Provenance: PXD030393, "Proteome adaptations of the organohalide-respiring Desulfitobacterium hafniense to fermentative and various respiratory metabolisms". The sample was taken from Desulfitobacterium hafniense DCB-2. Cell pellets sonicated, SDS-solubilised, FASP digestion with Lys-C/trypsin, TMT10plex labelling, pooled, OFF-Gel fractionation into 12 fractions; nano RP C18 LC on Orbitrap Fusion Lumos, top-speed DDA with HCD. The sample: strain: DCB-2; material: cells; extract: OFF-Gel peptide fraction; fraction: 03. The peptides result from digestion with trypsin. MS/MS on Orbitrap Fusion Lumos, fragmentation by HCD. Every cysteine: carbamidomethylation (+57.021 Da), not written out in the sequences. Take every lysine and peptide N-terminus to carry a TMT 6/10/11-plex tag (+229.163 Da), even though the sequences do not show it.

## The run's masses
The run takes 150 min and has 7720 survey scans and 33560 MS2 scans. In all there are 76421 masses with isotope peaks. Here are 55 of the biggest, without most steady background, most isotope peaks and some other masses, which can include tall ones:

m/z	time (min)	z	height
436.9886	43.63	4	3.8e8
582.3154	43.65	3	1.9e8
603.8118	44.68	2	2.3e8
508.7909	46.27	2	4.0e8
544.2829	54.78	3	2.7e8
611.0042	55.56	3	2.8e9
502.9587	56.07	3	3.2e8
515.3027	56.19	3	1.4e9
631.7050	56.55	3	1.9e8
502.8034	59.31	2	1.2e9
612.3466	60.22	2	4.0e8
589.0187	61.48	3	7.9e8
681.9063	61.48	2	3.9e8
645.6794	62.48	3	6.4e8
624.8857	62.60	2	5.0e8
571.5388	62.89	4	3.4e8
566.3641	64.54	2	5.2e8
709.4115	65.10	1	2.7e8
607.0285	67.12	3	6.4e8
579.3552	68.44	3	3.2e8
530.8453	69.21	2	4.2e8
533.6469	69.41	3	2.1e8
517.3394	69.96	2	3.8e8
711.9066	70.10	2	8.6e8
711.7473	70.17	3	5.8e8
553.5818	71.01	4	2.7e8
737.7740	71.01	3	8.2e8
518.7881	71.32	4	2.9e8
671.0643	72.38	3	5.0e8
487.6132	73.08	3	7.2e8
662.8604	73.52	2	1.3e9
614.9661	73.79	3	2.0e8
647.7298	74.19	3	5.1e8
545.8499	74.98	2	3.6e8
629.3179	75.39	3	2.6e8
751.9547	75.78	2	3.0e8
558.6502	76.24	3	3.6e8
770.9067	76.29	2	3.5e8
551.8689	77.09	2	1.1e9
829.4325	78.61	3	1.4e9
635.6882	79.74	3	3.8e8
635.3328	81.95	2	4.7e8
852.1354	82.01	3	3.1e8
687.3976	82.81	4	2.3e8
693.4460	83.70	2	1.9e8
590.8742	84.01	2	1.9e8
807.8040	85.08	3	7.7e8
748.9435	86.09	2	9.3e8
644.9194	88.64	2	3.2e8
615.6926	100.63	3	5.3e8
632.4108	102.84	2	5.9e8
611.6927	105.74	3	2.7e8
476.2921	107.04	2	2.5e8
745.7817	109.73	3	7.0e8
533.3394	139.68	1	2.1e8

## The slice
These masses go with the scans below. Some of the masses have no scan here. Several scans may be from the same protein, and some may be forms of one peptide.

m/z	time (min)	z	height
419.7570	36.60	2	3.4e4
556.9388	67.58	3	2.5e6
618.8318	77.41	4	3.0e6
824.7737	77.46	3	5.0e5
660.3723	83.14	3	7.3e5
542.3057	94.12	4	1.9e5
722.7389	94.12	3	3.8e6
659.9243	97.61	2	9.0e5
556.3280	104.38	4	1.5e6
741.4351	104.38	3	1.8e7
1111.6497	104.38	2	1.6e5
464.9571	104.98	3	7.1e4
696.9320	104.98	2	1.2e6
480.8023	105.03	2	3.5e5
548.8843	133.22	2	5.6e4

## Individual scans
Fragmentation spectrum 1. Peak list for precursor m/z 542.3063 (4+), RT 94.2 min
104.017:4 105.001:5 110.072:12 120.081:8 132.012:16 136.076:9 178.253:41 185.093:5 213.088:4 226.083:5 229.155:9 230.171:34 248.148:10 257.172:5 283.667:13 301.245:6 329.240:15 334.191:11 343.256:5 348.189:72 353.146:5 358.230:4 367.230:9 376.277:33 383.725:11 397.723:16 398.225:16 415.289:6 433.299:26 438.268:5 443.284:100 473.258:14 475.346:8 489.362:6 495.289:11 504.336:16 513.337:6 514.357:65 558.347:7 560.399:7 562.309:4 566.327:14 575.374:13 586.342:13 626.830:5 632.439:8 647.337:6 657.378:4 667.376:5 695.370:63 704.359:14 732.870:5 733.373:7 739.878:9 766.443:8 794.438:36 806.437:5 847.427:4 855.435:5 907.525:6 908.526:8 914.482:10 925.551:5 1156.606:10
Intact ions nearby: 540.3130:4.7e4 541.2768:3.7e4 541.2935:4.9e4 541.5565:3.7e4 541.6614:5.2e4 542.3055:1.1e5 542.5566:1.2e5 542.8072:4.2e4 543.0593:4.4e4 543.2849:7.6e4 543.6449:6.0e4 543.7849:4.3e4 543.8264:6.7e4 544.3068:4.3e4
Proposed peptide: ENLAQEIEHNALAAGK
Assignment confidence: 0.99
From: AMMECR1 domain protein (Dhaf_2680, B8FW94)
Annotated peaks:
104.017 4 unknown
105.001 5 unknown
110.072 12 immonium H
120.081 8 unknown
132.012 16 unknown
136.076 9 unknown
178.253 41 unknown
185.093 5 unknown
213.088 4 unknown
226.083 5 unknown
229.155 9 unknown
230.171 34 cleaved tag
248.148 10 unknown
257.172 5 unknown
283.667 13 unknown
301.245 6 unknown
329.240 15 unknown
334.191 11 unknown
343.256 5 unknown
348.189 72 unknown
353.146 5 unknown
358.230 4 unknown
367.230 9 unknown
376.277 33 y1
383.725 11 unknown
397.723 16 unknown
398.225 16 unknown
415.289 6 y2-H2O
433.299 26 y2
438.268 5 unknown
443.284 100 unknown
473.258 14 b2
475.346 8 unknown
489.362 6 unknown
495.289 11 unknown
504.336 16 y3
513.337 6 unknown
514.357 65 unknown
558.347 7 a3
560.399 7 unknown
562.309 4 unknown
566.327 14 unknown
575.374 13 y4
586.342 13 b3
626.830 5 unknown
632.439 8 unknown
647.337 6 b9++
657.378 4 b4
667.376 5 unknown
695.370 63 unknown
704.359 14 b10++
732.870 5 unknown
733.373 7 unknown
739.878 9 b11++
766.443 8 unknown
794.438 36 unknown
806.437 5 unknown
847.427 4 unknown
855.435 5 unknown
907.525 6 unknown
908.526 8 unknown
914.482 10 b6
925.551 5 unknown
1156.606 10 b8

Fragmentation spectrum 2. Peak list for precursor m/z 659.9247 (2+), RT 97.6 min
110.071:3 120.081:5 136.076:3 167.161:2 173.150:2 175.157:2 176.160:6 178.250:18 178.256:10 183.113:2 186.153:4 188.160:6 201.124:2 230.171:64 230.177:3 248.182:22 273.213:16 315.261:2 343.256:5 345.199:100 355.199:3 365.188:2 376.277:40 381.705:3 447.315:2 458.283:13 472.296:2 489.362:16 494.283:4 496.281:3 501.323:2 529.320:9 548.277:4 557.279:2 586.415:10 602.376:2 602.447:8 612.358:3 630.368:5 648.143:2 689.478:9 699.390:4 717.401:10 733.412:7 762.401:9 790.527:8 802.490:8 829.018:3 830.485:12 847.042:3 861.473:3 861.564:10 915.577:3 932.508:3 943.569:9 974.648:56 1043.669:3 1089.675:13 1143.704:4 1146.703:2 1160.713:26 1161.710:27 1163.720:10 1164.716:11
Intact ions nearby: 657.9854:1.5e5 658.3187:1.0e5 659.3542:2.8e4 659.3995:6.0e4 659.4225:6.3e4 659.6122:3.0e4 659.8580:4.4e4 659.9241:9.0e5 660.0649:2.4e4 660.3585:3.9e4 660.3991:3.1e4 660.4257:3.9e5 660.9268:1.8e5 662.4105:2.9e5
Proposed peptide: N[Deamidated]LATSLLK
Assignment confidence: 0.99
From: Large ribosomal subunit protein bL17 (rplQ, B8G1Z5)
Annotated peaks:
110.071 3 unknown
120.081 5 unknown
136.076 3 unknown
167.161 2 unknown
173.150 2 unknown
175.157 2 unknown
176.160 6 unknown
178.250 18 unknown
178.256 10 unknown
183.113 2 internal SL-H2O
186.153 4 unknown
188.160 6 unknown
201.124 2 internal SL
230.171 64 cleaved tag
230.177 3 unknown
248.182 22 unknown
273.213 16 unknown
315.261 2 unknown
343.256 5 unknown
345.199 100 b1
355.199 3 unknown
365.188 2 unknown
376.277 40 y1
381.705 3 unknown
447.315 2 unknown
458.283 13 b2
472.296 2 unknown
489.362 16 y2
494.283 4 unknown
496.281 3 unknown
501.323 2 a3
529.320 9 b3
548.277 4 unknown
557.279 2 unknown
586.415 10 unknown
602.376 2 a4
602.447 8 y3
612.358 3 b4-H2O
630.368 5 b4
648.143 2 unknown
689.478 9 y4
699.390 4 b5-H2O
717.401 10 b5
733.412 7 unknown
762.401 9 unknown
790.527 8 y5
802.490 8 a6
829.018 3 unknown
830.485 12 b6
847.042 3 unknown
861.473 3 unknown
861.564 10 y6
915.577 3 a7
932.508 3 unknown
943.569 9 b7
974.648 56 y7
1043.669 3 unknown
1089.675 13 unknown
1143.704 4 unknown
1146.703 2 unknown
1160.713 26 unknown
1161.710 27 unknown
1163.720 10 unknown
1164.716 11 unknown

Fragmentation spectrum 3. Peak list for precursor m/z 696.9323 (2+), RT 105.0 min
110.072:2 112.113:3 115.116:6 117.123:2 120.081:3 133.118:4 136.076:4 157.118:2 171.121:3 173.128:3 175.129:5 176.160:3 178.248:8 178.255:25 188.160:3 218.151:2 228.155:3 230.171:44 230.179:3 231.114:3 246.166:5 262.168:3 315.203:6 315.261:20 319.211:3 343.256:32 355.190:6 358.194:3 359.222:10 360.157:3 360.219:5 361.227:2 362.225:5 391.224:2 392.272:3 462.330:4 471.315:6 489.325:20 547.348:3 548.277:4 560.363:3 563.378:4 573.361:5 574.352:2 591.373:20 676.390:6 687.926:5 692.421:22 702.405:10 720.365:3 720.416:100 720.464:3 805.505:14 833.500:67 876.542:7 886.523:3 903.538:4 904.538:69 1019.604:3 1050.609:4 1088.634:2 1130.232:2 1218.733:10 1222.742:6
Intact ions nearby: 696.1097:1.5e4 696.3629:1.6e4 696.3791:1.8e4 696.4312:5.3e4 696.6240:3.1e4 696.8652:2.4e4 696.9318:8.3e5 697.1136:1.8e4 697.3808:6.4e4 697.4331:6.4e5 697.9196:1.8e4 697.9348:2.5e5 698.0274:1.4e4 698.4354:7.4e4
Proposed peptide: LFTEIAP[Oxidation]K
Assignment confidence: 0.90
From: Large ribosomal subunit protein bL17 (rplQ, B8G1Z5)
Annotated peaks:
110.072 2 unknown
112.113 3 unknown
115.116 6 unknown
117.123 2 unknown
120.081 3 immonium F
133.118 4 unknown
136.076 4 unknown
157.118 2 unknown
171.121 3 unknown
173.128 3 unknown
175.129 5 unknown
176.160 3 unknown
178.248 8 unknown
178.255 25 unknown
188.160 3 unknown
218.151 2 unknown
228.155 3 unknown
230.171 44 cleaved tag
230.179 3 unknown
231.114 3 unknown
246.166 5 unknown
262.168 3 unknown
315.203 6 unknown
315.261 20 a1
319.211 3 unknown
343.256 32 b1
355.190 6 unknown
358.194 3 unknown
359.222 10 unknown
360.157 3 unknown
360.219 5 unknown
361.227 2 unknown
362.225 5 unknown
391.224 2 unknown
392.272 3 unknown
462.330 4 a2
471.315 6 y2-H2O
489.325 20 y2
547.348 3 unknown
548.277 4 unknown
560.363 3 y3
563.378 4 a3
573.361 5 b3-H2O
574.352 2 unknown
591.373 20 b3
676.390 6 unknown
687.926 5 precursor-H2O++
692.421 22 a4
702.405 10 b4-H2O
720.365 3 unknown
720.416 100 b4
720.464 3 unknown
805.505 14 a5
833.500 67 b5
876.542 7 a6
886.523 3 b6-H2O
903.538 4 y6
904.538 69 b6
1019.604 3 unknown
1050.609 4 y7
1088.634 2 unknown
1130.232 2 unknown
1218.733 10 unknown
1222.742 6 unknown

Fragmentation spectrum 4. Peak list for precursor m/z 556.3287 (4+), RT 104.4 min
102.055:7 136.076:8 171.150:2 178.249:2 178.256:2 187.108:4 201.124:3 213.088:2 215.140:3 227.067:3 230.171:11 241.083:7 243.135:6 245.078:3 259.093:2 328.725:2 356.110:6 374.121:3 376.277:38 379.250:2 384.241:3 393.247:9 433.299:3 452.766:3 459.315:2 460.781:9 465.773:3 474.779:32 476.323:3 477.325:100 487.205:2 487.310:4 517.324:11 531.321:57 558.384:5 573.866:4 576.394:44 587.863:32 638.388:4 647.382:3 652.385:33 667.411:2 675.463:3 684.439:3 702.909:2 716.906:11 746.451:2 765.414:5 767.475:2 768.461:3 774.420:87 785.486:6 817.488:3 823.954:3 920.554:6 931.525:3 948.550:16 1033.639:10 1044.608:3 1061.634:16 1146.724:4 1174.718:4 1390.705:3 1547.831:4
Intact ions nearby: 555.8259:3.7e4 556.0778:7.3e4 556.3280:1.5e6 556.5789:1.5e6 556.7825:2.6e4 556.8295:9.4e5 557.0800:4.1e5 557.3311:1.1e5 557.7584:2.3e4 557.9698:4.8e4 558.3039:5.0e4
Proposed peptide: RNALTYLLEEDVVTK
Assignment confidence: 0.99
From: Large ribosomal subunit protein bL17 (rplQ, B8G1Z5)
Annotated peaks:
102.055 7 immonium E
136.076 8 immonium Y
171.150 2 unknown
178.249 2 unknown
178.256 2 unknown
187.108 4 unknown
201.124 3 internal VT
213.088 2 unknown
215.140 3 internal LT
227.067 3 internal ED-H2O
230.171 11 cleaved tag
241.083 7 internal EE-H2O
243.135 6 internal LE
245.078 3 internal ED
259.093 2 internal EE
328.725 2 unknown
356.110 6 internal EED-H2O
374.121 3 internal EED
376.277 38 y1
379.250 2 unknown
384.241 3 b5-H2O++
393.247 9 b5++
433.299 3 unknown
452.766 3 unknown
459.315 2 y2-H2O
460.781 9 unknown
465.773 3 b6-H2O++
474.779 32 b6++
476.323 3 unknown
477.325 100 y2
487.205 2 internal LEED
487.310 4 unknown
517.324 11 unknown
531.321 57 b7++
558.384 5 y3-H2O
573.866 4 unknown
576.394 44 y3
587.863 32 b8++
638.388 4 unknown
647.382 3 unknown
652.385 33 b9++
667.411 2 b4-NH3
675.463 3 y4
684.439 3 b4
702.909 2 unknown
716.906 11 b10++
746.451 2 unknown
765.414 5 b11-H2O++
767.475 2 b5-H2O
768.461 3 b5-NH3
774.420 87 b11++
785.486 6 b5
817.488 3 unknown
823.954 3 b12++
920.554 6 a6
931.525 3 b6-NH3
948.550 16 b6
1033.639 10 a7
1044.608 3 b7-NH3
1061.634 16 b7
1146.724 4 a8
1174.718 4 b8
1390.705 3 unknown
1547.831 4 b11

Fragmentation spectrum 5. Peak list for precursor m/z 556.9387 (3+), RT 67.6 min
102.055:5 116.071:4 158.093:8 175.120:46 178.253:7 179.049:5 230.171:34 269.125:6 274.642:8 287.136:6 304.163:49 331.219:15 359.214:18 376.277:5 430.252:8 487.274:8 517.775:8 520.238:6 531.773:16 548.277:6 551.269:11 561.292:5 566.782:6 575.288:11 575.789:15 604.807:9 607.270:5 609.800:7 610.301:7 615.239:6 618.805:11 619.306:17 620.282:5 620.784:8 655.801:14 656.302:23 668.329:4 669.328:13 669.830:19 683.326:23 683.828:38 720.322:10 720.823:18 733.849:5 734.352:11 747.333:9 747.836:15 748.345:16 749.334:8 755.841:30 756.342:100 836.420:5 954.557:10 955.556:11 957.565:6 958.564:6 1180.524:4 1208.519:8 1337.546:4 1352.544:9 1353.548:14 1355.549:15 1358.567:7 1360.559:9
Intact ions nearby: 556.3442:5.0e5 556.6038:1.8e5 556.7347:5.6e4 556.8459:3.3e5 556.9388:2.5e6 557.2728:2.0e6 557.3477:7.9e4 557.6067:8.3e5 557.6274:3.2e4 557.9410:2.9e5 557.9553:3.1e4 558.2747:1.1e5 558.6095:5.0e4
Proposed peptide: no confident match

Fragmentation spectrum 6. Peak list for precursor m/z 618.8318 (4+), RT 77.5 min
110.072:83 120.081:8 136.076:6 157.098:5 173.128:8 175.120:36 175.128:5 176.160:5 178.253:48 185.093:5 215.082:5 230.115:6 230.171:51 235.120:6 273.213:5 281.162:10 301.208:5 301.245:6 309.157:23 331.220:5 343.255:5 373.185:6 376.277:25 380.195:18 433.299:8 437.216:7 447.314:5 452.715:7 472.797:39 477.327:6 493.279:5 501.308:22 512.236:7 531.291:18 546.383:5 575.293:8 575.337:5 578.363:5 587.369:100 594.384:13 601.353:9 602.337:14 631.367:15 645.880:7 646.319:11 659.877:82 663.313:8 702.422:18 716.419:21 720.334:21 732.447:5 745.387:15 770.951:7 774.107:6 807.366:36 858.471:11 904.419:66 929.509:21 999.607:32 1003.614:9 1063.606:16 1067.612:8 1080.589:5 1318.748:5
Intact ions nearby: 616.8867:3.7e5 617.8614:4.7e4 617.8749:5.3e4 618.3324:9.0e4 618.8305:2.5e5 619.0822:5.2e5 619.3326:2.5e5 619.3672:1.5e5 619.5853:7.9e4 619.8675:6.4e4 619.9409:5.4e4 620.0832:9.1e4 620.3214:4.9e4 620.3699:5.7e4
Proposed peptide: LKEDGPYGLHPSGPEFDR
Assignment confidence: 0.99
From: AMMECR1 domain protein (Dhaf_2680, B8FW94)
Annotated peaks:
110.072 83 immonium H
120.081 8 immonium F
136.076 6 immonium Y
157.098 5 internal PS-CO
173.128 8 unknown
175.120 36 y1
175.128 5 unknown
176.160 5 unknown
178.253 48 unknown
185.093 5 internal PS
215.082 5 unknown
230.115 6 unknown
230.171 51 cleaved tag
235.120 6 internal HP
273.213 5 unknown
281.162 10 unknown
301.208 5 unknown
301.245 6 unknown
309.157 23 unknown
331.220 5 unknown
343.255 5 b1
373.185 6 unknown
376.277 25 unknown
380.195 18 unknown
433.299 8 unknown
437.216 7 y3
447.314 5 unknown
452.715 7 y8++
472.797 39 b4++
477.327 6 unknown
493.279 5 unknown
501.308 22 b5++
512.236 7 y9-H2O++
531.291 18 unknown
546.383 5 unknown
575.293 8 unknown
575.337 5 unknown
578.363 5 unknown
587.369 100 unknown
594.384 13 unknown
601.353 9 unknown
602.337 14 internal KED
631.367 15 b7++
645.880 7 unknown
646.319 11 unknown
659.877 82 b8++
663.313 8 y5
702.422 18 unknown
716.419 21 b9++
720.334 21 y6
732.447 5 unknown
745.387 15 unknown
770.951 7 unknown
774.107 6 unknown
807.366 36 y7
858.471 11 unknown
904.419 66 y8
929.509 21 unknown
999.607 32 unknown
1003.614 9 unknown
1063.606 16 unknown
1067.612 8 unknown
1080.589 5 unknown
1318.748 5 b8

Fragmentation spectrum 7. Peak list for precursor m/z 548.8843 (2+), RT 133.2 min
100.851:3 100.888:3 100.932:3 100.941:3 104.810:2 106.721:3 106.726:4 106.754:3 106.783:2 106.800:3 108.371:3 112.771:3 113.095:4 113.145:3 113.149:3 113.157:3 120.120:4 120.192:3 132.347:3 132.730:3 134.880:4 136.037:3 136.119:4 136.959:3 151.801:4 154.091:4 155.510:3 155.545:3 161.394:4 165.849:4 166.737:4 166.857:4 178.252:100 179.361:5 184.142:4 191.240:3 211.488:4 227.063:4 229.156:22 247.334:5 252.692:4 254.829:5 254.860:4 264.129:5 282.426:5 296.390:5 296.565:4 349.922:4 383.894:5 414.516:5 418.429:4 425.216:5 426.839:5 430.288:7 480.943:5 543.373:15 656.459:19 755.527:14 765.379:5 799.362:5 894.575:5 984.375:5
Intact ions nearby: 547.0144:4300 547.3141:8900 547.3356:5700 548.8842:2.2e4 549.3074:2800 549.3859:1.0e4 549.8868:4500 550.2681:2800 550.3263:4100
Proposed peptide: none found

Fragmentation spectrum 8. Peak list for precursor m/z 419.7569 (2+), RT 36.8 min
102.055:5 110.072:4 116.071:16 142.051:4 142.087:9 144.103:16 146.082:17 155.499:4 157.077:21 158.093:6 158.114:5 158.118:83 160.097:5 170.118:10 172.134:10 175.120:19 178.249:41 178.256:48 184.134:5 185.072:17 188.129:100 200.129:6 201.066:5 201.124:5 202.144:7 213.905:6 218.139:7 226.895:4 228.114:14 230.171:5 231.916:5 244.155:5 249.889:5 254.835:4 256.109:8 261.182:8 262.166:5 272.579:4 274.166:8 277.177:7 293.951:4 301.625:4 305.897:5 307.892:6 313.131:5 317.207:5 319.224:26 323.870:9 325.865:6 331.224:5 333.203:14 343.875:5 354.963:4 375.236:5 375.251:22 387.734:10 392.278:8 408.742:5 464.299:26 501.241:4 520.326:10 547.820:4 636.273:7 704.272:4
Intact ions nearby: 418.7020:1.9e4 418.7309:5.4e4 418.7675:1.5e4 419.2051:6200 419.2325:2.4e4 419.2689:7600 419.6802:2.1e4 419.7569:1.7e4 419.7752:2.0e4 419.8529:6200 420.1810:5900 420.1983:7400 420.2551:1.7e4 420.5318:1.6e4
Proposed peptide: unassigned

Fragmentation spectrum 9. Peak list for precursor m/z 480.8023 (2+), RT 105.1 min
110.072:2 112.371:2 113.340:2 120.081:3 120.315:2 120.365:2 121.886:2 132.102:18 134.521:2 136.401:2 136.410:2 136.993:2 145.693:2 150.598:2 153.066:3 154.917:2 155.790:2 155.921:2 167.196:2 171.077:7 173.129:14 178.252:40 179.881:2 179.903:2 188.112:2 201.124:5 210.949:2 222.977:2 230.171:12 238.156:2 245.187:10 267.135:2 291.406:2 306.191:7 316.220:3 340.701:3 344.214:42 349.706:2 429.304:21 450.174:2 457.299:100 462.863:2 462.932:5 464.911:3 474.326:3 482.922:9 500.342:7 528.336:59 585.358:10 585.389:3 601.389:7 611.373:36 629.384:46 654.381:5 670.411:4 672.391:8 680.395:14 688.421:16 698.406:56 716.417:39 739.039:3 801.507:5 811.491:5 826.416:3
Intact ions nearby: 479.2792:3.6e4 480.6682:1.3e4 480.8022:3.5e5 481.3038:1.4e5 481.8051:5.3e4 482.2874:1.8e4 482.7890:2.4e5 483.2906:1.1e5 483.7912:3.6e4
Proposed peptide: NLATSLL
Assignment confidence: 0.98
From: Large ribosomal subunit protein bL17 (rplQ, B8G1Z5)
Annotated peaks:
110.072 2 unknown
112.371 2 unknown
113.340 2 unknown
120.081 3 unknown
120.315 2 unknown
120.365 2 unknown
121.886 2 unknown
132.102 18 y1
134.521 2 unknown
136.401 2 unknown
136.410 2 unknown
136.993 2 unknown
145.693 2 unknown
150.598 2 unknown
153.066 3 unknown
154.917 2 unknown
155.790 2 unknown
155.921 2 unknown
167.196 2 unknown
171.077 7 unknown
173.129 14 internal SL-CO
178.252 40 unknown
179.881 2 unknown
179.903 2 unknown
188.112 2 unknown
201.124 5 internal SL
210.949 2 unknown
222.977 2 unknown
230.171 12 cleaved tag
238.156 2 unknown
245.187 10 y2
267.135 2 unknown
291.406 2 unknown
306.191 7 unknown
316.220 3 a1
340.701 3 unknown
344.214 42 b1
349.706 2 unknown
429.304 21 a2
450.174 2 unknown
457.299 100 b2
462.863 2 unknown
462.932 5 unknown
464.911 3 unknown
474.326 3 unknown
482.922 9 unknown
500.342 7 a3
528.336 59 b3
585.358 10 unknown
585.389 3 unknown
601.389 7 a4
611.373 36 b4-H2O
629.384 46 b4
654.381 5 unknown
670.411 4 unknown
672.391 8 unknown
680.395 14 unknown
688.421 16 a5
698.406 56 b5-H2O
716.417 39 b5
739.039 3 unknown
801.507 5 unknown
811.491 5 b6-H2O
826.416 3 unknown

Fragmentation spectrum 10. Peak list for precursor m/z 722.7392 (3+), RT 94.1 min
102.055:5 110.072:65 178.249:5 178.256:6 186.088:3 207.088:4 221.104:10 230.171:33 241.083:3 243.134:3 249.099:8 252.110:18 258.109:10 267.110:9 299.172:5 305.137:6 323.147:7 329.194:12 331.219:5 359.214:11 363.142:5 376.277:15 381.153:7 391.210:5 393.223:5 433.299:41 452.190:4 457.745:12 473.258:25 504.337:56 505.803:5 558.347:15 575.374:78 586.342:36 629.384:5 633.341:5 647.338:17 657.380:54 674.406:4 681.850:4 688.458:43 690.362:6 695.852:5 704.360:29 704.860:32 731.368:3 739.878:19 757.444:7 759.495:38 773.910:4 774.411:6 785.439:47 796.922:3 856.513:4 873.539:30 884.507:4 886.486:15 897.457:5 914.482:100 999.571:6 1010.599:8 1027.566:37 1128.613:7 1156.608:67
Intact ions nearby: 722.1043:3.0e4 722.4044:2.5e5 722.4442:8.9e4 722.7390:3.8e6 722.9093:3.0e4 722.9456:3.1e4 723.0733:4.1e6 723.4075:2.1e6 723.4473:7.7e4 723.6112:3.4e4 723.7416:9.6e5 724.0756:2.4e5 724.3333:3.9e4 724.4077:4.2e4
Same neutral mass as scan 1, at another charge and at about the same time. The peaks in common include scan 1's b8, b9++, b10++, b11++, y1, y2, y3 and y4.
Proposed peptide: ENLAQEIEHNALAAGK
Assignment confidence: 0.99
From: AMMECR1 domain protein (Dhaf_2680, B8FW94)
Annotated peaks:
102.055 5 immonium E
110.072 65 immonium H
178.249 5 unknown
178.256 6 unknown
186.088 3 internal NA
207.088 4 unknown
221.104 10 unknown
230.171 33 cleaved tag
241.083 3 unknown
243.134 3 internal EI
249.099 8 internal EH-H2O
252.110 18 internal HN
258.109 10 internal QE
267.110 9 internal EH
299.172 5 internal NLA
305.137 6 unknown
323.147 7 internal HNA
329.194 12 unknown
331.219 5 a1
359.214 11 b1
363.142 5 internal EHN-H2O
376.277 15 y1
381.153 7 internal EHN
391.210 5 unknown
393.223 5 unknown
433.299 41 y2
452.190 4 internal EHNA
457.745 12 unknown
473.258 25 b2
504.337 56 y3
505.803 5 y8++
558.347 15 a3
575.374 78 y4
586.342 36 b3
629.384 5 a4
633.341 5 unknown
647.338 17 b9++
657.380 54 b4
674.406 4 unknown
681.850 4 unknown
688.458 43 y5
690.362 6 unknown
695.852 5 b10-NH3++
704.360 29 b10++
704.860 32 b10++ 13C
731.368 3 b11-NH3++
739.878 19 b11++
757.444 7 a5
759.495 38 y6
773.910 4 unknown
774.411 6 unknown
785.439 47 b5
796.922 3 unknown
856.513 4 y7-NH3
873.539 30 y7
884.507 4 unknown
886.486 15 a6
897.457 5 b6-NH3
914.482 100 b6
999.571 6 a7
1010.599 8 y8
1027.566 37 b7
1128.613 7 a8
1156.608 67 b8

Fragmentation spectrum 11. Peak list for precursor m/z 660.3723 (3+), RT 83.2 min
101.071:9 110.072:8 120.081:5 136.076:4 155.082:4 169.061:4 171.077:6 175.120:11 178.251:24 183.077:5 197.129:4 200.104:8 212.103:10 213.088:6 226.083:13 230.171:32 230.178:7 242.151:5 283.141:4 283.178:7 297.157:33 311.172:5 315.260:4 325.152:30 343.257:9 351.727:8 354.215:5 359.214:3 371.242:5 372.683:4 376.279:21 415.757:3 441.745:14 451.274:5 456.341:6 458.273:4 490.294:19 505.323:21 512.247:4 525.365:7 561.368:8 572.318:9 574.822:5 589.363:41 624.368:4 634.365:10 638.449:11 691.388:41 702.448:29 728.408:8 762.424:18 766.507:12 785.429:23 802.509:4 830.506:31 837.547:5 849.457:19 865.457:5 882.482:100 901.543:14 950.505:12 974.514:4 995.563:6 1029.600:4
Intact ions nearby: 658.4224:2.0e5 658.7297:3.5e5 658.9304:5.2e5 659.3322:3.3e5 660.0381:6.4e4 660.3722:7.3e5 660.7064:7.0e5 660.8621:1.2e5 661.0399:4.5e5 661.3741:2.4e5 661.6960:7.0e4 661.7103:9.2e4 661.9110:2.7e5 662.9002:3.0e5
Proposed peptide: LM[Oxidation]VLQAQTSAGEEK
Assignment confidence: 0.99
From: 60 kDa chaperonin (Dhaf_0716, B8FVZ4)
Annotated peaks:
101.071 9 immonium Q
110.072 8 unknown
120.081 5 unknown
136.076 4 unknown
155.082 4 unknown
169.061 4 unknown
171.077 6 unknown
175.120 11 unknown
178.251 24 unknown
183.077 5 unknown
197.129 4 unknown
200.104 8 unknown
212.103 10 unknown
213.088 6 unknown
226.083 13 unknown
230.171 32 cleaved tag
230.178 7 unknown
242.151 5 unknown
283.141 4 unknown
283.178 7 unknown
297.157 33 unknown
311.172 5 unknown
315.260 4 a1
325.152 30 unknown
343.257 9 b1
351.727 8 unknown
354.215 5 unknown
359.214 3 unknown
371.242 5 unknown
372.683 4 unknown
376.279 21 y1
415.757 3 unknown
441.745 14 unknown
451.274 5 unknown
456.341 6 unknown
458.273 4 unknown
490.294 19 b2
505.323 21 y2
512.247 4 unknown
525.365 7 b3-CH4SO
561.368 8 a3
572.318 9 unknown
574.822 5 unknown
589.363 41 b3
624.368 4 unknown
634.365 10 y3
638.449 11 b4-CH4SO
691.388 41 y4
702.448 29 b4
728.408 8 unknown
762.424 18 y5
766.507 12 b5-CH4SO
785.429 23 unknown
802.509 4 a5
830.506 31 b5
837.547 5 b6-CH4SO
849.457 19 y6
865.457 5 unknown
882.482 100 unknown
901.543 14 b6
950.505 12 y7
974.514 4 unknown
995.563 6 unknown
1029.600 4 b7

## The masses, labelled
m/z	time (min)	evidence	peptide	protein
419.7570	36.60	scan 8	not assigned	-
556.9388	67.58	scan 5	not assigned	-
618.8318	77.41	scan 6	LKEDGPYGLHPSGPEFDR	AMMECR1 domain protein (B8FW94)
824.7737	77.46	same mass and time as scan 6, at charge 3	LKEDGPYGLHPSGPEFDR	AMMECR1 domain protein (B8FW94)
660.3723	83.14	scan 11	LM[Oxidation]VLQAQTSAGEEK	60 kDa chaperonin (B8FVZ4)
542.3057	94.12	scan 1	ENLAQEIEHNALAAGK	AMMECR1 domain protein (B8FW94)
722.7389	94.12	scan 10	ENLAQEIEHNALAAGK	AMMECR1 domain protein (B8FW94)
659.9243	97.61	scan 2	N[Deamidated]LATSLLK	rplQ
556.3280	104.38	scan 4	RNALTYLLEEDVVTK	rplQ
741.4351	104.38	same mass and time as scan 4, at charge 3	RNALTYLLEEDVVTK	rplQ
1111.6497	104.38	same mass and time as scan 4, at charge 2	RNALTYLLEEDVVTK	rplQ
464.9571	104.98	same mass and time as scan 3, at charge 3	LFTEIAP[Oxidation]K	rplQ
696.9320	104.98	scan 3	LFTEIAP[Oxidation]K	rplQ
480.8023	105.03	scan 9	NLATSLL	rplQ
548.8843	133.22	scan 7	not assigned	-

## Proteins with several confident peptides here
- Scans 1, 6 and 10: 2 peptides of AMMECR1 domain protein (Dhaf_2680, B8FW94). These scans cover residues 171-188 and 311-326 of its 420 residues.
- Scans 2, 3, 4 and 9: 4 peptides of Large ribosomal subunit protein bL17 (rplQ, B8G1Z5). These scans cover residues 19-26 and 60-82 of its 112 residues.